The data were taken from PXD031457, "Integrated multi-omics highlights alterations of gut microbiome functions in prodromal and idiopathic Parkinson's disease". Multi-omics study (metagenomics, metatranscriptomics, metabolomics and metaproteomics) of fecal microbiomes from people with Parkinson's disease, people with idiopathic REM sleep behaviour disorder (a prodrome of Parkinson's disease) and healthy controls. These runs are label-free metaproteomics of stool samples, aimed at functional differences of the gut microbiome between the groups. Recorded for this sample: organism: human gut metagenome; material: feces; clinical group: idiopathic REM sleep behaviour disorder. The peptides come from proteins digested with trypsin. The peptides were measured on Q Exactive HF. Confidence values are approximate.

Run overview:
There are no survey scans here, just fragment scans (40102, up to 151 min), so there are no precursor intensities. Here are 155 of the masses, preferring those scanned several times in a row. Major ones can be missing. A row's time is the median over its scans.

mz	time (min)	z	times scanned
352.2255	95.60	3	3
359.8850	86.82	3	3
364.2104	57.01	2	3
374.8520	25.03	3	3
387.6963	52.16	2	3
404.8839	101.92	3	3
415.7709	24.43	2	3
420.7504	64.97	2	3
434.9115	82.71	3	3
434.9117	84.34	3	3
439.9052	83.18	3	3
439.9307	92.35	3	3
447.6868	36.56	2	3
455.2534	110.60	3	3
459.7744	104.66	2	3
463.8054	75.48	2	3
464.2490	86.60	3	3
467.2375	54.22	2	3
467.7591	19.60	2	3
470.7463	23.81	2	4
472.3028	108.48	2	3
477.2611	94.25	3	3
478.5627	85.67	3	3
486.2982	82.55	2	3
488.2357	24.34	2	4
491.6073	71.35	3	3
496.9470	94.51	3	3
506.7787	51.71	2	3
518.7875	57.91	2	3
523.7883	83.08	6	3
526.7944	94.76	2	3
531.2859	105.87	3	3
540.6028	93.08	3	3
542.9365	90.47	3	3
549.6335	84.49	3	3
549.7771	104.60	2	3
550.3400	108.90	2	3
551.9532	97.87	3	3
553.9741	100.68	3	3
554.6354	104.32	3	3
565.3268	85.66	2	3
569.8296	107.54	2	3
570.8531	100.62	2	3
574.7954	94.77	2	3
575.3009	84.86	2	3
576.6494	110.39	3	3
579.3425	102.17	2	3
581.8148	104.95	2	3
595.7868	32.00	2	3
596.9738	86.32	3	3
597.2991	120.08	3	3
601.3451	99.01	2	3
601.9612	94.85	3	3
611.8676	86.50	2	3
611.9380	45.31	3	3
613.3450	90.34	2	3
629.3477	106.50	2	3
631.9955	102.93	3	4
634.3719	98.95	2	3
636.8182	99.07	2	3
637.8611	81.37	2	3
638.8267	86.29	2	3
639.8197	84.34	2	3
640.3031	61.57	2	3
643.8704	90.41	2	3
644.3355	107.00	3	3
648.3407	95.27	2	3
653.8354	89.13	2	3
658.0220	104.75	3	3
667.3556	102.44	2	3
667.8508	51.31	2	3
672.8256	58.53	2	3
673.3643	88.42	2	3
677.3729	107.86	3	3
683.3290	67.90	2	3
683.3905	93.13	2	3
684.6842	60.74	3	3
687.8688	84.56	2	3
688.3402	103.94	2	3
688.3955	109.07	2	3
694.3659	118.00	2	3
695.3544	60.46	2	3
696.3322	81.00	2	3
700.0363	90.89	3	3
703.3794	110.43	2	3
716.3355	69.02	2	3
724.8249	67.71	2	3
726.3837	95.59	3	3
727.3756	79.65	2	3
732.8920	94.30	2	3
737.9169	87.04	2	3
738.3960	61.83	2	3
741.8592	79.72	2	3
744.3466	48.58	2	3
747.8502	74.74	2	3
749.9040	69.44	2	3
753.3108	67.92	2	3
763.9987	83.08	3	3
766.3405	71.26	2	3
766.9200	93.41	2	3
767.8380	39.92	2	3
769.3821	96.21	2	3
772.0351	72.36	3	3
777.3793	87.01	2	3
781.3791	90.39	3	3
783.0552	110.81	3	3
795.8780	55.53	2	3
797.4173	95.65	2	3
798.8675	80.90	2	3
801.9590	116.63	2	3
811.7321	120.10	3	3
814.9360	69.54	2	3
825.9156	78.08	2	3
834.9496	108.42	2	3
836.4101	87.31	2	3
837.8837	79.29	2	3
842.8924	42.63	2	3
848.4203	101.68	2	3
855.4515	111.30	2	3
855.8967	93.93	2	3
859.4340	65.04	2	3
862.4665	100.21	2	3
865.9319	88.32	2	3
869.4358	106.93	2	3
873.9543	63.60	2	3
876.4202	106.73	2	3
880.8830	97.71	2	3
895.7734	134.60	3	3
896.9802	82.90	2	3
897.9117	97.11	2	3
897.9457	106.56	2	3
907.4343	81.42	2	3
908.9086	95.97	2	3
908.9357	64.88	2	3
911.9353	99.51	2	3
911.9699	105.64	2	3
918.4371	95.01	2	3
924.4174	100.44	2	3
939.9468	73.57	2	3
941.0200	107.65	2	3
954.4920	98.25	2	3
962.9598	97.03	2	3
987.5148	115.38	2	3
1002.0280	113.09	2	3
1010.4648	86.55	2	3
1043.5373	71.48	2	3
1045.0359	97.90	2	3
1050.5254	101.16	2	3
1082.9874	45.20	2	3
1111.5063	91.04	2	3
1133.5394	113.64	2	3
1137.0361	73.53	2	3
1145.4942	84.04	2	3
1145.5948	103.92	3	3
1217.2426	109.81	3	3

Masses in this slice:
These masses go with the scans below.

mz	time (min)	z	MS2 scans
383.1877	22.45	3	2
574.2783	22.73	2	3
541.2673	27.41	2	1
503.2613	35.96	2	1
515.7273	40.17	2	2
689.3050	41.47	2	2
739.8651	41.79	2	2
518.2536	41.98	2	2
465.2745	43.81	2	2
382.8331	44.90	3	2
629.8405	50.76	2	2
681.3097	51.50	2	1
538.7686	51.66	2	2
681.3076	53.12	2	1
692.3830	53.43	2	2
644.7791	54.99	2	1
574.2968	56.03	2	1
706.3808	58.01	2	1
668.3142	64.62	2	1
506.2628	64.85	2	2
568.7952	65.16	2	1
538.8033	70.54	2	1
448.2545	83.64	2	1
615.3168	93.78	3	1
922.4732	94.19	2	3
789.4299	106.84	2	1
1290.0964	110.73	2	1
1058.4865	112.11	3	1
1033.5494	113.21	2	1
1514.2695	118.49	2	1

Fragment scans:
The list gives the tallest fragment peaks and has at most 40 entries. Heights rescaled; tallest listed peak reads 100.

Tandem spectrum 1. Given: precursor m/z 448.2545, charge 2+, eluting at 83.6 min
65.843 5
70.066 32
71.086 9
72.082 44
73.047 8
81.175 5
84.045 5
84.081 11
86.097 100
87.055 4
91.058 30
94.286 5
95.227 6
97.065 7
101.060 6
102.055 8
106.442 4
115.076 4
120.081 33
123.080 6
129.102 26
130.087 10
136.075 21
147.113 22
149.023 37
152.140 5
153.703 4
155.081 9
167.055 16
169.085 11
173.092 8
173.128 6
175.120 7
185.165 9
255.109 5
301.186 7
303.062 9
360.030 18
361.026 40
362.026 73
Fragment matches: nothing assigned
Candidates, best first: no reliable match

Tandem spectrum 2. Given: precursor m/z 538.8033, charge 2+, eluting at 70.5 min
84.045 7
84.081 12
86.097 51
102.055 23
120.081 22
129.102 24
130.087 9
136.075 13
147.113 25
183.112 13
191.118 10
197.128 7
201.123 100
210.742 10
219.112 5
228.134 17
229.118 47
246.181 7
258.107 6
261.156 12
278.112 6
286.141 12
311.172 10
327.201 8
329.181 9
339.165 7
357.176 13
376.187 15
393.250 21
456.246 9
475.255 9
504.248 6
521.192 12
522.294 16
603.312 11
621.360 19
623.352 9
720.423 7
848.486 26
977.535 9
Fragment matches:
m/z 201.123: a2
m/z 229.118: b2
m/z 848.486: y8
m/z 147.113: y1
m/z 129.102: y1-18
m/z 102.055: E immonium
m/z 120.081: F immonium
m/z 393.250: y3
m/z 621.360: y5
m/z 228.134: internal-GAV
m/z 522.294: y4
m/z 376.187: internal-VEF
m/z 357.176: b4
m/z 286.141: b3
m/z 84.081: K-17 immonium
m/z 130.087: y1-17
m/z 456.246: b5
m/z 329.181: a4
m/z 475.255: internal-VVEF
m/z 977.535: y9
m/z 327.201: internal-GAVV
m/z 339.165: b4-18
m/z 246.181: y2
m/z 720.423: y6
m/z 84.045: E-18 immonium
m/z 258.107: internal-EGA
Candidates, best first:
1. VEGAVVEFVK (almost certain, 99%)

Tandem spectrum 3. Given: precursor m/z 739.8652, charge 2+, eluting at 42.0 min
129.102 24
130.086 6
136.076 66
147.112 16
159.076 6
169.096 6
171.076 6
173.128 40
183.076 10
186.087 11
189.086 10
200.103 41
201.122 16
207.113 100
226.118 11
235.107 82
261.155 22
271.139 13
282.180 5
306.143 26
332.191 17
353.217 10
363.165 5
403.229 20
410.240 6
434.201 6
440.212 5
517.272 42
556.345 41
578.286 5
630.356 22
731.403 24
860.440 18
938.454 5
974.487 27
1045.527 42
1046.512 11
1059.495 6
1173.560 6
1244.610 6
Fragment matches: nothing assigned
Candidates, best first: no peptide assigned

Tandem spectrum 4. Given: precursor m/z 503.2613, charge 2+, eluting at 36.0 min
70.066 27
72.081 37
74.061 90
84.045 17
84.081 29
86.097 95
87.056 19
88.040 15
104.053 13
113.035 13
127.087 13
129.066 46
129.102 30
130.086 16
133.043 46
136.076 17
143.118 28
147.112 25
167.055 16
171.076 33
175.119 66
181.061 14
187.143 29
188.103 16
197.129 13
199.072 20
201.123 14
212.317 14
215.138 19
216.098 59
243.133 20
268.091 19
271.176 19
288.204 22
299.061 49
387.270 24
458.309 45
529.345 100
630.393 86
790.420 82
Fragment matches:
m/z 529.345: y5
m/z 86.097: L/I immonium
m/z 74.061: a1
m/z 630.393: y6
m/z 790.420: y7
m/z 175.119: y1
m/z 216.098: b2
m/z 133.043: C(cam) immonium
m/z 458.309: y4
m/z 72.081: V immonium
m/z 387.270: y3
m/z 288.204: y2
m/z 199.072: b2-17
m/z 271.176: y2-17
m/z 87.056: N immonium
m/z 188.103: a2
Candidates, best first:
1. TNC[+57.0215]TAAVLR (almost certain, 99%)

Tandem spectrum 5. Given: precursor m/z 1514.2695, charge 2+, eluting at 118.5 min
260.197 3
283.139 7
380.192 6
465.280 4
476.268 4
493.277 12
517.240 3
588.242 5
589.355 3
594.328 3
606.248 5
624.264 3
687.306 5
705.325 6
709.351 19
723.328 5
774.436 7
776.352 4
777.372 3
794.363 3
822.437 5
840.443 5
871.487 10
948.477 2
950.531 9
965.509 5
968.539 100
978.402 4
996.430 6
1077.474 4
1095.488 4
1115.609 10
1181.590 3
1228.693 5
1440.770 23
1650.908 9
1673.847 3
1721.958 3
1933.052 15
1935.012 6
Fragment matches:
m/z 968.539: y9
m/z 1440.770: y13
m/z 1933.052: y18
m/z 493.277: internal-PNAPI
m/z 871.487: y8
m/z 1115.609: y10
m/z 1650.908: y15
m/z 950.531: y9-18
m/z 283.139: internal-PNA
m/z 774.436: y7
m/z 705.325: b8-18
m/z 380.192: internal-PNAP
m/z 996.430: b11
m/z 1228.693: y11
m/z 723.328: b8
m/z 606.248: b7-18
m/z 1077.474: b12-18
m/z 476.268: y4
m/z 1095.488: b12
m/z 776.352: b9-18
m/z 260.197: y2
m/z 1721.958: y16
m/z 589.355: y5
m/z 794.363: b9
m/z 624.264: b7
m/z 594.328: internal-PPGQIT
Candidates, best first:
1. TSSGGSFVASDVPNAPIPDLFPPGQITDLK (almost certain, 99%)

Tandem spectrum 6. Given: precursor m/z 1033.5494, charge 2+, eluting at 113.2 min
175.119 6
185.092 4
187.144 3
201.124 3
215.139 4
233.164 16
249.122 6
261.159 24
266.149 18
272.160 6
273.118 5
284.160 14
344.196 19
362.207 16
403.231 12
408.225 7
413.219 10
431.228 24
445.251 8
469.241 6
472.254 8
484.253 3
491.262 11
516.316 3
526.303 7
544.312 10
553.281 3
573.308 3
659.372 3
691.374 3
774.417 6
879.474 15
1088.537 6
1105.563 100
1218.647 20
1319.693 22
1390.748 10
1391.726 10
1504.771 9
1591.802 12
Fragment matches:
m/z 1105.563: y10
m/z 261.159: b2
m/z 1319.693: y12
m/z 1218.647: y11
m/z 344.196: b3-18
m/z 362.207: b3
m/z 233.164: a2
m/z 879.474: y8
m/z 1591.802: y15
m/z 544.312: b5-18
m/z 1504.771: y14
m/z 445.251: y4
m/z 272.160: internal-TLG
m/z 175.119: y1
m/z 1088.537: y10-17
m/z 249.122: internal-FT
m/z 273.118: internal-SNA
m/z 215.139: internal-TL
m/z 187.144: internal-TL-28
m/z 201.124: internal-LS
m/z 553.281: y10(2+)
Candidates, best first:
1. LFTLSNATLPEGYTLGNVR (almost certain, 99%)

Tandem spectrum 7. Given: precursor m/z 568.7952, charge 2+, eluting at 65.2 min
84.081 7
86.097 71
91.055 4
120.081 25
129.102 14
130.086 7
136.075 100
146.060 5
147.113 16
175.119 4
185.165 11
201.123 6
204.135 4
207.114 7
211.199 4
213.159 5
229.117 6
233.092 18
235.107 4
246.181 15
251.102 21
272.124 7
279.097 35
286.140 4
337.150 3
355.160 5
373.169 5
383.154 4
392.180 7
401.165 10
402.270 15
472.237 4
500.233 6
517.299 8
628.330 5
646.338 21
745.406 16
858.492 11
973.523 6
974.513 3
Fragment matches:
m/z 136.075: Y immonium
m/z 86.097: L/I immonium
m/z 279.097: b2
m/z 646.338: y6
m/z 251.102: a2
m/z 147.113: y1
m/z 745.406: y7
m/z 246.181: y2
m/z 402.270: y4
m/z 129.102: y1-18
m/z 185.165: internal-LV-28
m/z 858.492: y8
m/z 401.165: internal-VEDG
m/z 517.299: y5
m/z 84.081: K-17 immonium
m/z 130.086: y1-17
m/z 392.180: b3
m/z 272.124: internal-DGV
m/z 973.523: y9
m/z 229.117: internal-DL
m/z 201.123: internal-DL-28
m/z 628.330: y6-18
m/z 213.159: internal-LV
Candidates, best first:
1. YDLVEDGVVK (almost certain, 99%)

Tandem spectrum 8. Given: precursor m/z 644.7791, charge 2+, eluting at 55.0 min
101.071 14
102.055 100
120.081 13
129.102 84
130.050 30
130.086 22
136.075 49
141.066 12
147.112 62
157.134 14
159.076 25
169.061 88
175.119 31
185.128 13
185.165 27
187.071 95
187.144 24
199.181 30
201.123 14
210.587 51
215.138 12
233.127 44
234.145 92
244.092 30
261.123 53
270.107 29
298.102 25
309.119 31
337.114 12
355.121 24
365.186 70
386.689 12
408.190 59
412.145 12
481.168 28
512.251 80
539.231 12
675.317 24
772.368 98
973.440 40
Fragment matches:
m/z 102.055: a1
m/z 772.368: y6
m/z 187.071: b2
m/z 234.145: y2
m/z 169.061: b2-18
m/z 129.102: y1-18
m/z 512.251: y4
m/z 365.186: y3
m/z 147.112: y1
m/z 408.190: internal-PYF
m/z 261.123: internal-PY
m/z 136.075: Y immonium
m/z 233.127: internal-PY-28
m/z 973.440: y9
m/z 244.092: internal-GEG
m/z 159.076: a2
m/z 298.102: b3-18
m/z 355.121: b4-18
m/z 675.317: y5
m/z 130.086: y1-17
m/z 120.081: F immonium
m/z 386.689: y6(2+)
m/z 412.145: b5-18
m/z 539.231: internal-PYFM
Candidates, best first:
1. EGEGGSPYFMSK (almost certain, 99%)

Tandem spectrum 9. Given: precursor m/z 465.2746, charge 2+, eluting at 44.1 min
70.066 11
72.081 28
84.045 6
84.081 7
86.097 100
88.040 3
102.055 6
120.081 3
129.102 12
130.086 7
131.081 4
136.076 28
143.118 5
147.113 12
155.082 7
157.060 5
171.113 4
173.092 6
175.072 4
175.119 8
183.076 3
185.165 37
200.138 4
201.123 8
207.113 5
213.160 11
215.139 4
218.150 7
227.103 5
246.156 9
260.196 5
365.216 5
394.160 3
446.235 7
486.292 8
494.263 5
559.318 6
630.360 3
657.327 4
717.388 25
Fragment matches:
m/z 86.097: L/I immonium
m/z 185.165: a2
m/z 72.081: V immonium
m/z 717.388: y7
m/z 213.160: b2
m/z 246.156: y2
m/z 175.119: y1
m/z 446.235: y4
m/z 102.055: E immonium
m/z 84.045: E-18 immonium
m/z 559.318: y5
m/z 630.360: y6
Candidates, best first:
1. IVSAIAEAR (almost certain, 99%)

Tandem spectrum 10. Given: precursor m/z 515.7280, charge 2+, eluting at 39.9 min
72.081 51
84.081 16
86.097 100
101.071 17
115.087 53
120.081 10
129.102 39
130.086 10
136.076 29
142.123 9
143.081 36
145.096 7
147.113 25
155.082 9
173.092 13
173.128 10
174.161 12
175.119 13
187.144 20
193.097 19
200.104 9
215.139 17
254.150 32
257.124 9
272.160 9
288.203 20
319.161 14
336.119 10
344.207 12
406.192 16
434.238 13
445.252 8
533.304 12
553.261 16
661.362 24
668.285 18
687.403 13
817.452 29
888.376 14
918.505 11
Fragment matches:
m/z 115.087: a2
m/z 129.102: y1-18
m/z 143.081: b2
m/z 136.076: Y immonium
m/z 147.113: y1
m/z 668.285: y6
m/z 553.261: y5
m/z 84.081: K-17 immonium
m/z 406.192: y4
m/z 319.161: y3
m/z 888.376: y8
m/z 120.081: F immonium
m/z 130.086: y1-17
m/z 336.119: internal-GYD
m/z 200.104: b3
Candidates, best first:
1. AAGYDFSGDK (almost certain, 99%)

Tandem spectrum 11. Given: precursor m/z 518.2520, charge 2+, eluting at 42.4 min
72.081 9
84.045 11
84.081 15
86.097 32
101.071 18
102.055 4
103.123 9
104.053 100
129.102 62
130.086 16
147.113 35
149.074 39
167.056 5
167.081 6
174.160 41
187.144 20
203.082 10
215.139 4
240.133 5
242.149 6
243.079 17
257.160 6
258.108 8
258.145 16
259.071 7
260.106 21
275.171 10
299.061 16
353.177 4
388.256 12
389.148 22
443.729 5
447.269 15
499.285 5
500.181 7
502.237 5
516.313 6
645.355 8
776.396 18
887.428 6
Fragment matches:
m/z 104.053: M immonium
m/z 129.102: y1-18
m/z 147.113: y1
m/z 86.097: L/I immonium
m/z 389.148: internal-QME
m/z 260.106: b2
m/z 101.071: Q immonium
m/z 776.396: y6
m/z 243.079: b2-17
m/z 130.086: y1-17
m/z 258.145: y2-17
m/z 84.081: K-17 immonium
m/z 388.256: y3
m/z 84.045: E-18 immonium
m/z 275.171: y2
m/z 258.108: internal-EQ
m/z 645.355: y5
m/z 257.160: y2-18
m/z 887.428: y7-17
m/z 242.149: internal-QL
m/z 516.313: y4
m/z 499.285: y4-17
m/z 443.729: y7-18(2+)
m/z 102.055: E immonium
Candidates, best first:
1. MQMEQLQK (almost certain, 99%)

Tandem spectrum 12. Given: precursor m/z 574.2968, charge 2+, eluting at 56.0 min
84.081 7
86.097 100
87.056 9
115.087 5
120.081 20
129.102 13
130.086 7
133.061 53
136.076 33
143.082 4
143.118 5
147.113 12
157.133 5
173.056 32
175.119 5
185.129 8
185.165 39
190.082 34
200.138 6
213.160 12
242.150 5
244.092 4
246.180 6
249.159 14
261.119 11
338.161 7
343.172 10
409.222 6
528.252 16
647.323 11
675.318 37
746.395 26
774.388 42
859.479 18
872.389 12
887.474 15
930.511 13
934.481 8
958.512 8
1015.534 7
Fragment matches:
m/z 86.097: L/I immonium
m/z 133.061: y1
m/z 774.388: b7
m/z 185.165: internal-VL-28
m/z 675.318: b6
m/z 190.082: y2
m/z 173.056: y2-17
m/z 746.395: a7
m/z 120.081: F immonium
m/z 859.479: a8
m/z 528.252: b5
m/z 887.474: b8
m/z 930.511: a9
m/z 213.160: internal-VL
m/z 647.323: a6
m/z 261.119: y3
m/z 343.172: b3
m/z 87.056: N immonium
m/z 958.512: b9
m/z 185.129: internal-LA
m/z 1015.534: b10
m/z 338.161: b6(2+)
m/z 157.133: internal-LA-28
m/z 242.150: internal-LAG
m/z 244.092: y3-17
Candidates, best first:
1. RADGQFVLAGN (almost certain, 99%)

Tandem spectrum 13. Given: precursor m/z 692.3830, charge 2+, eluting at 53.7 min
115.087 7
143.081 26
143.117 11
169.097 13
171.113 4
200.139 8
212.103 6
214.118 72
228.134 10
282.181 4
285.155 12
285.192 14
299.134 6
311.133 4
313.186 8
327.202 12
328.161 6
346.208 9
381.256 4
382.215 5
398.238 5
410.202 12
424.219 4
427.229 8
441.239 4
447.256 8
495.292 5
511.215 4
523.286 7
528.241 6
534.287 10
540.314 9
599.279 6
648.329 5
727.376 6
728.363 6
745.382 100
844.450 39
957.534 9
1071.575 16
Fragment matches:
m/z 745.382: y8
m/z 214.118: b3
m/z 844.450: y9
m/z 143.081: b2
m/z 1071.575: y11
m/z 285.192: a4
m/z 410.202: b5-17
m/z 327.202: internal-VNI
m/z 285.155: internal-AVN
m/z 143.117: internal-AV-28
m/z 228.134: internal-NI
m/z 534.287: y6
m/z 346.208: y4
m/z 957.534: y10
m/z 540.314: b6
m/z 200.139: y2-18
m/z 447.256: y5
m/z 427.229: b5
m/z 313.186: b4
m/z 115.087: a2
m/z 523.286: b6-17
m/z 212.103: internal-PN
m/z 528.241: internal-PNSTGA
m/z 299.134: internal-PNS
m/z 728.363: y8-17
m/z 727.376: y8-18
m/z 648.329: y7
m/z 398.238: internal-AVNI
m/z 171.113: internal-AV
Candidates, best first:
1. AAAVNIVPNSTGAAK (almost certain, 99%)

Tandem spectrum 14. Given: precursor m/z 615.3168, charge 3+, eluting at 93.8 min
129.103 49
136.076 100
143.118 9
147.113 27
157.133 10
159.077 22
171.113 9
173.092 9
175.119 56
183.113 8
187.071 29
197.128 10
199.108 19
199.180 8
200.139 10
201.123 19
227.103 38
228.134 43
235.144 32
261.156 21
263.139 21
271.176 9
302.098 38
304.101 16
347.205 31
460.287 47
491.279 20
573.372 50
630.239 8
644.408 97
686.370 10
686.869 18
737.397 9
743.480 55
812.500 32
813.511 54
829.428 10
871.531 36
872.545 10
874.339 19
Fragment matches:
m/z 644.408: y6
m/z 175.119: y1
m/z 743.480: y7
m/z 573.372: y5
m/z 460.287: y4
m/z 302.098: internal-EGD
m/z 871.531: y8
m/z 347.205: y3
m/z 874.339: b9
m/z 630.239: b7-18
Candidates, best first:
1. TEGDTGSPEVQVAILTAR (highly likely, 90%)

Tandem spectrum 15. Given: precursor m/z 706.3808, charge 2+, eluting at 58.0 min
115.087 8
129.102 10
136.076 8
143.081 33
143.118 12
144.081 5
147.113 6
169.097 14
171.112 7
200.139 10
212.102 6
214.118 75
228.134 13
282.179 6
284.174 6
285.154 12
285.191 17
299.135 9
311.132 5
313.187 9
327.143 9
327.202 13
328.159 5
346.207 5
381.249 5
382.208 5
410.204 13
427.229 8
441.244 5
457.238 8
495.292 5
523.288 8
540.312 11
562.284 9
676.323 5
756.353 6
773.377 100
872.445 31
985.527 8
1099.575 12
Fragment matches:
m/z 773.377: y8
m/z 214.118: b3
m/z 143.081: b2
m/z 872.445: y9
m/z 285.191: a4
m/z 228.134: internal-NI
m/z 410.204: b5-17
m/z 327.202: internal-VNI
m/z 285.154: internal-AVN
m/z 143.118: internal-AV-28
m/z 1099.575: y11
m/z 540.312: b6
m/z 129.102: y1-18
m/z 200.139: y2-18
m/z 313.187: b4
m/z 299.135: internal-PNS
m/z 562.284: y6
m/z 115.087: a2
m/z 457.238: y5-18
m/z 427.229: b5
m/z 523.288: b6-17
m/z 985.527: y10
m/z 171.112: internal-AV
m/z 147.113: y1
m/z 756.353: y8-17
m/z 212.102: internal-PN
m/z 676.323: y7
m/z 346.207: y4
Candidates, best first:
1. AAAVNIVPNST[+27.9949]GAAK (about even, 50%)
2. AAAVNIVPNS[+27.9949]TGAAK (about even, 40%)
The peaks do not settle the modification site.

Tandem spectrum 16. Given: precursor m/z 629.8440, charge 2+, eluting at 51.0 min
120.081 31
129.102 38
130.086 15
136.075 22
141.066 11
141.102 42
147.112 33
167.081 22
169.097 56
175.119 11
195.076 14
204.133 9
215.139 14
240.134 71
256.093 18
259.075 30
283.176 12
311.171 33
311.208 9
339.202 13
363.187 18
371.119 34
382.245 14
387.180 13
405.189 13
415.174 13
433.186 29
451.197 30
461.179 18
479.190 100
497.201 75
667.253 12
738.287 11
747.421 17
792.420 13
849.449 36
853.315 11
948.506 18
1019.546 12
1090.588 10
Fragment matches:
m/z 240.134: b3
m/z 169.097: b2
m/z 141.102: a2
m/z 129.102: y1-18
m/z 849.449: y8
m/z 311.171: b4
m/z 147.112: y1
m/z 136.075: Y immonium
m/z 948.506: y9
m/z 130.086: y1-17
m/z 339.202: internal-PAAV
m/z 792.420: y7
m/z 283.176: a4
m/z 1019.546: y10
m/z 1090.588: y11
Candidates, best first:
1. APAAVGPYSQAVK (almost certain, 99%)

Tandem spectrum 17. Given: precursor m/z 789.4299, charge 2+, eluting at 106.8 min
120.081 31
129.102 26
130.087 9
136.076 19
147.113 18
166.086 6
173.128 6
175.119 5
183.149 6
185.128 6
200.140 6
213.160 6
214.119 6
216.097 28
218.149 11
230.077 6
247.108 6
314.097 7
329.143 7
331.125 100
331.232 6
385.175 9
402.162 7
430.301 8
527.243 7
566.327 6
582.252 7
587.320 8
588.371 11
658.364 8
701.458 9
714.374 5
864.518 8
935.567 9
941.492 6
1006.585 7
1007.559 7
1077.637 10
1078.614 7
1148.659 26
Fragment matches:
m/z 331.125: b3
m/z 216.097: b2
m/z 1148.659: y12
m/z 129.102: y1-18
m/z 136.076: Y immonium
m/z 147.113: y1
m/z 588.371: y6
m/z 218.149: y2
m/z 1077.637: y11
m/z 935.567: y9
m/z 130.087: y1-17
m/z 701.458: y7
m/z 864.518: y8
m/z 430.301: y4
m/z 314.097: b3-17
m/z 329.143: internal-NDV
m/z 1006.585: y10
m/z 200.140: y2-18
m/z 566.327: y12-17(2+)
m/z 331.232: y3
m/z 185.128: internal-IA
m/z 214.119: internal-AAA
m/z 230.077: internal-ND
m/z 213.160: internal-VI
Candidates, best first:
1. TNDVAAAAYLGTVIAK (almost certain, 99%)

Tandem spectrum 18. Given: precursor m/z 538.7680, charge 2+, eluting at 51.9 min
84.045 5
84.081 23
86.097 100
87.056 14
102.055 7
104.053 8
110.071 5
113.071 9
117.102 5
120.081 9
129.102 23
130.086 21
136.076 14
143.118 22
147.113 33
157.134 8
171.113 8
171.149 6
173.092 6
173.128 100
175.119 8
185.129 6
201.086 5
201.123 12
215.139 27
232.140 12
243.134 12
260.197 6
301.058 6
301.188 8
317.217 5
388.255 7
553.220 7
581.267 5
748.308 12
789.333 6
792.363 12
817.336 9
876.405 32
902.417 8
Fragment matches:
m/z 86.097: L/I immonium
m/z 147.113: y1
m/z 215.139: a2
m/z 84.081: K-17 immonium
m/z 129.102: y1-18
m/z 130.086: y1-17
m/z 243.134: b2
m/z 817.336: b8
m/z 104.053: M immonium
m/z 388.255: y4
m/z 102.055: E immonium
m/z 260.197: y2
m/z 84.045: E-18 immonium
m/z 317.217: y3
Candidates, best first:
1. LEEAMDAGIK (almost certain, 99%)

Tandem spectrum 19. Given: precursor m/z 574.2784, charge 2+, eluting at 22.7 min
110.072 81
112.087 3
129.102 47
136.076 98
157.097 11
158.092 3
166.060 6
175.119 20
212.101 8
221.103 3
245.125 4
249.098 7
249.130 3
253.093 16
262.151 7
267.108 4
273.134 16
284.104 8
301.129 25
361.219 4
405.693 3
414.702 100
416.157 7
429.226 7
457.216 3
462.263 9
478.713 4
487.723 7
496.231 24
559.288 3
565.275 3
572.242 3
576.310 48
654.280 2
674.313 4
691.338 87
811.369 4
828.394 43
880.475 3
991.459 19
Fragment matches:
m/z 414.702: y7(2+)
m/z 136.076: Y immonium
m/z 691.338: y6
m/z 110.072: H immonium
m/z 576.310: y5
m/z 129.102: a2
m/z 828.394: y7
m/z 301.129: internal-YH
m/z 496.231: y8(2+)
m/z 175.119: y1
m/z 991.459: y8
m/z 273.134: internal-YH-28
m/z 253.093: internal-HD
m/z 157.097: b2
m/z 462.263: y4
m/z 262.151: y2
m/z 416.157: internal-YHD
m/z 487.723: y8-17(2+)
m/z 429.226: a4
m/z 478.713: b9-17(2+)
m/z 245.125: y2-17
m/z 361.219: y3
m/z 811.369: y7-17
m/z 674.313: y6-17
m/z 112.087: R-17 immonium
m/z 457.216: b4
m/z 158.092: y1-17
m/z 559.288: y5-17
m/z 572.242: b5
m/z 565.275: precursor-18(2+)
m/z 405.693: y7-18(2+)
Candidates, best first:
1. GVYHDNTVSR (almost certain, 99%)

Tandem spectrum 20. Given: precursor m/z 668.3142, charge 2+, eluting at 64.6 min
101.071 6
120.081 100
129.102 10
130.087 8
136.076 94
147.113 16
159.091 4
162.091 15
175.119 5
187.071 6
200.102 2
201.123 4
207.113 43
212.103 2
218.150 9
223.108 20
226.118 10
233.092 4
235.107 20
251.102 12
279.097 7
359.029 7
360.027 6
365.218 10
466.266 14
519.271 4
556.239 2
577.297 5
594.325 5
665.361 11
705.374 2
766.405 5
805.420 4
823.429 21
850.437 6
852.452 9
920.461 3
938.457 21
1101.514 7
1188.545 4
Fragment matches:
m/z 120.081: F immonium
m/z 136.076: Y immonium
m/z 207.113: a2
m/z 823.429: y8
m/z 938.457: y9
m/z 223.108: internal-SY-28
m/z 235.107: b2
m/z 147.113: y1
m/z 466.266: y4
m/z 251.102: internal-SY
m/z 665.361: y6
m/z 129.102: y1-18
m/z 365.218: y3
m/z 218.150: y2
m/z 130.087: y1-17
m/z 279.097: internal-YD
m/z 1101.514: y10
m/z 101.071: Q immonium
m/z 577.297: y5-17
m/z 594.325: y5
m/z 766.405: y7
m/z 233.092: internal-SY-18
m/z 1188.545: y11
m/z 805.420: y8-18
m/z 201.123: y2-17
m/z 200.102: internal-AQ
Candidates, best first:
1. FSYDGTAQTFAK (almost certain, 99%)

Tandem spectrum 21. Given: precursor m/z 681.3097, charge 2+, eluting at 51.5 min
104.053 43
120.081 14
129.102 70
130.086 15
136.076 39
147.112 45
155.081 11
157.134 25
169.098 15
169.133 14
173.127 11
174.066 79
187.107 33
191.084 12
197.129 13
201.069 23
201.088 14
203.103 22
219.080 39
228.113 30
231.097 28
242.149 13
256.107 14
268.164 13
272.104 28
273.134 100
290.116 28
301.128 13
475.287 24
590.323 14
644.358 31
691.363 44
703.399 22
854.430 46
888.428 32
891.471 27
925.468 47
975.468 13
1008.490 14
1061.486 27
Fragment matches:
m/z 129.102: y1-18
m/z 925.468: y8
m/z 854.430: y7
m/z 147.112: y1
m/z 691.363: y6
m/z 104.053: M immonium
m/z 219.080: b2
m/z 136.076: Y immonium
m/z 272.104: b3-18
m/z 290.116: b3
m/z 475.287: y4
m/z 201.069: b2-18
m/z 130.086: y1-17
m/z 590.323: y5
m/z 191.084: a2
Candidates, best first:
1. MSAM[+15.9949]AYTDSQLK (almost certain, 99%)

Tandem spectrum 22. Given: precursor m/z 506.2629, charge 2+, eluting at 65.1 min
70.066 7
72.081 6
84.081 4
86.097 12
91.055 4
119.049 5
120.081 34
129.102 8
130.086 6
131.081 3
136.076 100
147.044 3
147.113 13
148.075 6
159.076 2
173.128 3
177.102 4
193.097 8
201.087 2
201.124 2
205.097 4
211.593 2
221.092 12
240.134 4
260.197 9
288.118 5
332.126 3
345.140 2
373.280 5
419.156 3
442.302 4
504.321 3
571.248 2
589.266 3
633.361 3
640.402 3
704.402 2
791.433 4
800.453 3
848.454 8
Fragment matches:
m/z 136.076: Y immonium
m/z 147.113: y1
m/z 86.097: L/I immonium
m/z 221.092: b2
m/z 260.197: y2
m/z 193.097: a2
m/z 129.102: y1-18
m/z 848.454: y8
m/z 130.086: y1-17
m/z 373.280: y3
m/z 288.118: internal-SAE
m/z 84.081: K-17 immonium
m/z 791.433: y7
m/z 504.321: y4
m/z 419.156: internal-SAEM
m/z 332.126: internal-AEM
m/z 633.361: y5
m/z 131.081: internal-SA-28
m/z 159.076: internal-SA
m/z 345.140: internal-GSAE
m/z 704.402: y6
m/z 201.087: internal-AE
Candidates, best first:
1. YGSAEMLLK (almost certain, 99%)

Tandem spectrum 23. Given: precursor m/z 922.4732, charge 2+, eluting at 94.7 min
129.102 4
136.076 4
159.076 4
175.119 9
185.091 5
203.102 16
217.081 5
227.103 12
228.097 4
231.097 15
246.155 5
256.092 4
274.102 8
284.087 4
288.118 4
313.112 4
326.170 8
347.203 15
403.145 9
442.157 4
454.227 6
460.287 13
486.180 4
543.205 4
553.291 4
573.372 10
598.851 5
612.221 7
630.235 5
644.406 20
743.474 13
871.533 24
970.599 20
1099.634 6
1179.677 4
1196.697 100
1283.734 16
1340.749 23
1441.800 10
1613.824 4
Same neutral mass as scan 14, at another charge. Recurring here: scan 14's y1, y3, y4, y5, y6, y7 and y8.
Fragment matches:
m/z 1196.697: y11
m/z 871.533: y8
m/z 1340.749: y13
m/z 644.406: y6
m/z 970.599: y9
m/z 203.102: a2
m/z 1283.734: y12
m/z 347.203: y3
m/z 231.097: b2
m/z 460.287: y4
m/z 743.474: y7
m/z 227.103: internal-PE
m/z 573.372: y5
m/z 1441.800: y14
m/z 175.119: y1
m/z 403.145: b4
m/z 326.170: internal-PEV
m/z 274.102: internal-GDT
m/z 1099.634: y10
m/z 454.227: internal-PEVQ
m/z 598.851: y11(2+)
m/z 630.235: b7-18
m/z 246.155: y2
m/z 185.091: internal-SP
m/z 217.081: internal-DT
m/z 288.118: b3
m/z 159.076: internal-TG
m/z 256.092: internal-GDT-18
m/z 486.180: b5-18
m/z 543.205: b6-18
m/z 1179.677: y11-17
Candidates, best first:
1. TEGDTGSPEVQVAILTAR (almost certain, 99%)

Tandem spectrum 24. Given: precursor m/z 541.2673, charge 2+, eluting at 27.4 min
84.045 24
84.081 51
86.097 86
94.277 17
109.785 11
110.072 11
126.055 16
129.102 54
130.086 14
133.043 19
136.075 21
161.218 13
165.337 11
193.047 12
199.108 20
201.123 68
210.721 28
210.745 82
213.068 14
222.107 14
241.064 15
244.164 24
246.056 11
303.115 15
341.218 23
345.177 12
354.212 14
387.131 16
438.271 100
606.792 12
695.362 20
Fragment matches: nothing assigned
Candidates, best first: none found

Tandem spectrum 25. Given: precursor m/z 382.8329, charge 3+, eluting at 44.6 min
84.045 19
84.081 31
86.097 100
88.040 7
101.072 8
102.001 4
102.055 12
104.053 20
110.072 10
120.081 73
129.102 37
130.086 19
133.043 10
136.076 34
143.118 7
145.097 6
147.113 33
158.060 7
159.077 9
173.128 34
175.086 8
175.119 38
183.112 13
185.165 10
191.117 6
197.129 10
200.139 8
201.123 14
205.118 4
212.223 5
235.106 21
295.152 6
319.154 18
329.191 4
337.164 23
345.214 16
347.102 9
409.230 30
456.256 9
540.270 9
Fragment matches:
m/z 86.097: L/I immonium
m/z 175.119: y1
m/z 409.230: y3
m/z 104.053: M immonium
m/z 84.045: E-18 immonium
m/z 102.055: E immonium
m/z 110.072: H immonium
m/z 133.043: a1
m/z 347.102: b3
m/z 540.270: y4
m/z 295.152: y2-17
m/z 205.118: y3(2+)
Candidates, best first:
1. C[+57.0215]GELM[+15.9949]MPHR (highly likely, 90%)

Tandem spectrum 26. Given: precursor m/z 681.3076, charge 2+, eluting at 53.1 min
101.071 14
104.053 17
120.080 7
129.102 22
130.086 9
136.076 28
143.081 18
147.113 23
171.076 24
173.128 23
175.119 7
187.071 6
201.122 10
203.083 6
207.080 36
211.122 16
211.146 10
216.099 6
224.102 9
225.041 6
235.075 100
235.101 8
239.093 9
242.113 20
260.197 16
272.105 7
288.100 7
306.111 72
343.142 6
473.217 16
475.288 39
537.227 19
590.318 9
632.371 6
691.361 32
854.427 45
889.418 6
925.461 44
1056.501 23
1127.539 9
Same precursor as scan 21, but 2 min later. A modification may sit on another residue here, which would move the fragments between the two sites. Shared peaks include scan 21's y1, y4, y5, y6, y7 and y8.
Fragment matches:
m/z 235.075: b2
m/z 306.111: b3
m/z 854.427: y7
m/z 925.461: y8
m/z 475.288: y4
m/z 207.080: a2
m/z 691.361: y6
m/z 136.076: Y immonium
m/z 171.076: b2-64
m/z 147.113: y1
m/z 1056.501: y9
m/z 129.102: y1-18
m/z 242.113: b3-64
m/z 104.053: M immonium
m/z 260.197: y2
m/z 101.071: Q immonium
m/z 130.086: y1-17
m/z 590.318: y5
m/z 1127.539: y10
m/z 288.100: b3-18
m/z 216.099: internal-SQ
m/z 203.083: internal-AM
Candidates, best first:
1. M[+15.9949]SAMAYTDSQLK (almost certain, 99%)

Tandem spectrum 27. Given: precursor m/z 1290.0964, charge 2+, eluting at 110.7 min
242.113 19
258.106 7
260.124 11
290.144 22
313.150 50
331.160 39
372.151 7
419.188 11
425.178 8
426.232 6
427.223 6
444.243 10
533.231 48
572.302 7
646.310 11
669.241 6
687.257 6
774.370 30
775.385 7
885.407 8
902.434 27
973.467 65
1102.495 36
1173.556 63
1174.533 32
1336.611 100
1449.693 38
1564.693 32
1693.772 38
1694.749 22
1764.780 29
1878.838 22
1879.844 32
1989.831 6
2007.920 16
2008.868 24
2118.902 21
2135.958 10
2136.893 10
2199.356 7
Fragment matches:
m/z 1336.611: y11
m/z 973.467: y8
m/z 1173.556: y10
m/z 313.150: b4-18
m/z 533.231: y4
m/z 331.160: b4
m/z 1449.693: y12
m/z 1693.772: y14
m/z 1102.495: y9
m/z 1564.693: y13
m/z 1879.844: y16+i
m/z 774.370: y6
m/z 1764.780: y15
m/z 902.434: y7
m/z 1878.838: y16
m/z 290.144: y2
m/z 2118.902: y18-17
m/z 242.113: b3-18
m/z 2007.920: y17
m/z 646.310: y5
m/z 419.188: y3
m/z 260.124: b3
m/z 2135.958: y18
m/z 444.243: b5
m/z 885.407: y7-17
m/z 258.106: internal-QE
m/z 572.302: b6
m/z 372.151: internal-QEN
m/z 426.232: b5-18
Candidates, best first:
1. TASAIQENAEDIYAEAQQINEDR (almost certain, 99%)

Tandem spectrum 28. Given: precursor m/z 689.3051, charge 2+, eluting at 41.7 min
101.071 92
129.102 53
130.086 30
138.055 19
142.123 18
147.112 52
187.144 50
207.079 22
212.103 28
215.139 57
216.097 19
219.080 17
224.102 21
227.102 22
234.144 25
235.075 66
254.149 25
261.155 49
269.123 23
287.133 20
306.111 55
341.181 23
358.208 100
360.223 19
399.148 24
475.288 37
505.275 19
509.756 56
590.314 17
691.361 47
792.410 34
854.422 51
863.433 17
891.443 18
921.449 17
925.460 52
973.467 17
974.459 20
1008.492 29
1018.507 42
Against scan 21, this peptide measures about 15.99 Da heavier. The peaks in common include that scan's y1, y4, y5, y6, y7 and y8. Moved by the same mass: that scan's b2 to 235.075, b3 to 306.111.
Fragment matches:
m/z 101.071: Q immonium
m/z 235.075: b2
m/z 306.111: b3
m/z 129.102: y1-18
m/z 147.112: y1
m/z 925.460: y8
m/z 854.422: y7
m/z 691.361: y6
m/z 475.288: y4
m/z 130.086: y1-17
m/z 1008.492: y9-64
m/z 207.079: a2
m/z 590.314: y5
Candidates, best first:
1. M[+15.9949]SAM[+15.9949]AYTDSQLK (almost certain, 99%)

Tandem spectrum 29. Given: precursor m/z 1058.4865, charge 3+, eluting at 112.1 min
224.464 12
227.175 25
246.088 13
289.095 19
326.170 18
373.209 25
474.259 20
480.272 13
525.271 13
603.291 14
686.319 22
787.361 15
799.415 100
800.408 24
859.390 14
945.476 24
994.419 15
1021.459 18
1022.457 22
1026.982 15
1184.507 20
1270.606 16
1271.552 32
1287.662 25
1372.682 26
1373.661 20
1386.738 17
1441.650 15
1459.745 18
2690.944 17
Fragment matches:
m/z 799.415: y7
m/z 1372.682: y12
m/z 373.209: y3
m/z 474.259: y4
m/z 289.095: b2
m/z 1459.745: y13
m/z 326.170: internal-PVE
m/z 603.291: y5
Candidates, best first:
1. QC[+57.0215]VC[+57.0215]PQGYVGYQC[+57.0215]LSPLESFPVETPEK isolated at M+1 (highly likely, 90%)

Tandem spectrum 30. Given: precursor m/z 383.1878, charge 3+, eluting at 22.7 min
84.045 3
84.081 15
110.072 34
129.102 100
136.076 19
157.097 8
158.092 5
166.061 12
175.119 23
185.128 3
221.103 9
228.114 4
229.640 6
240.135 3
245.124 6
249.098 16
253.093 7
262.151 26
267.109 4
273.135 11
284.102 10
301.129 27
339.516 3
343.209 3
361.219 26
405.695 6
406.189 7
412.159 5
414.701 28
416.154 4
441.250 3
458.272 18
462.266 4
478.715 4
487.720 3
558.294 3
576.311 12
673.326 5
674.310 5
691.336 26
The same neutral mass as scan 19, at another charge and at about the same time. The peaks in common include scan 19's b2, y1, y2, y3, y4, y5, y6 and y7(2+).
Fragment matches:
m/z 129.102: a2
m/z 110.072: H immonium
m/z 414.701: y7(2+)
m/z 301.129: internal-YH
m/z 262.151: y2
m/z 691.336: y6
m/z 361.219: y3
m/z 175.119: y1
m/z 136.076: Y immonium
m/z 576.311: y5
m/z 273.135: internal-YH-28
m/z 157.097: b2
m/z 406.189: y7-17(2+)
m/z 253.093: internal-HD
m/z 245.124: y2-17
m/z 405.695: y7-18(2+)
m/z 674.310: y6-17
m/z 673.326: y6-18
m/z 158.092: y1-17
m/z 462.266: y4
m/z 416.154: internal-YHD
m/z 558.294: y5-18
m/z 343.209: y3-18
m/z 487.720: y8-17(2+)
Candidates, best first:
1. GVYHDNTVSR (almost certain, 99%)

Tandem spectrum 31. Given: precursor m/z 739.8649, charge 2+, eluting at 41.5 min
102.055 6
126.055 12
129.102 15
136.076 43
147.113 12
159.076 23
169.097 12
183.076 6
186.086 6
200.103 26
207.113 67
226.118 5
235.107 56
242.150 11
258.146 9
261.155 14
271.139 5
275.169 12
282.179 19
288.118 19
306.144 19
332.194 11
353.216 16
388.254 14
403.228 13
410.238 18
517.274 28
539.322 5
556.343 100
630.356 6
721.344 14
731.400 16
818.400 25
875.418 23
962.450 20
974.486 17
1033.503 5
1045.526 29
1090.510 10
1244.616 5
Fragment matches: nothing assigned
Candidates, best first: unidentified

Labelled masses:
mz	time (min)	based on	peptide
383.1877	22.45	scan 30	GVYHDNTVSR
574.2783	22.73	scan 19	GVYHDNTVSR
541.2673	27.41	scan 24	unlabelled
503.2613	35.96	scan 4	TNC[+57.0215]TAAVLR
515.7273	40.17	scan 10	AAGYDFSGDK
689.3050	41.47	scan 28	M[+15.9949]SAM[+15.9949]AYTDSQLK
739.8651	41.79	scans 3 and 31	unlabelled
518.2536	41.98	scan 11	MQMEQLQK
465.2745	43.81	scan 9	IVSAIAEAR
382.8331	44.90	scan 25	C[+57.0215]GELM[+15.9949]MPHR
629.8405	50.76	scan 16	APAAVGPYSQAVK
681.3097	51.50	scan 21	MSAM[+15.9949]AYTDSQLK
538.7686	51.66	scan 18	LEEAMDAGIK
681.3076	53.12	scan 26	M[+15.9949]SAMAYTDSQLK
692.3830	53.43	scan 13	AAAVNIVPNSTGAAK
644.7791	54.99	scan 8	EGEGGSPYFMSK
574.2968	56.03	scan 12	RADGQFVLAGN
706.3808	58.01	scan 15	AAAVNIVPNST[+27.9949]GAAK (site uncertain)
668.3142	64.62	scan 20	FSYDGTAQTFAK
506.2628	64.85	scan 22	YGSAEMLLK
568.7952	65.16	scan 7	YDLVEDGVVK
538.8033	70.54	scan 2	VEGAVVEFVK
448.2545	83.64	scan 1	unlabelled
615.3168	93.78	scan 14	TEGDTGSPEVQVAILTAR
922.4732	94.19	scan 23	TEGDTGSPEVQVAILTAR
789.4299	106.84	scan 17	TNDVAAAAYLGTVIAK
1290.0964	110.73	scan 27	TASAIQENAEDIYAEAQQINEDR
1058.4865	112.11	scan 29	QC[+57.0215]VC[+57.0215]PQGYVGYQC[+57.0215]LSPLESFPVETPEK isolated at M+1
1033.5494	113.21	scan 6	LFTLSNATLPEGYTLGNVR
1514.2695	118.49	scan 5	TSSGGSFVASDVPNAPIPDLFPPGQITDLK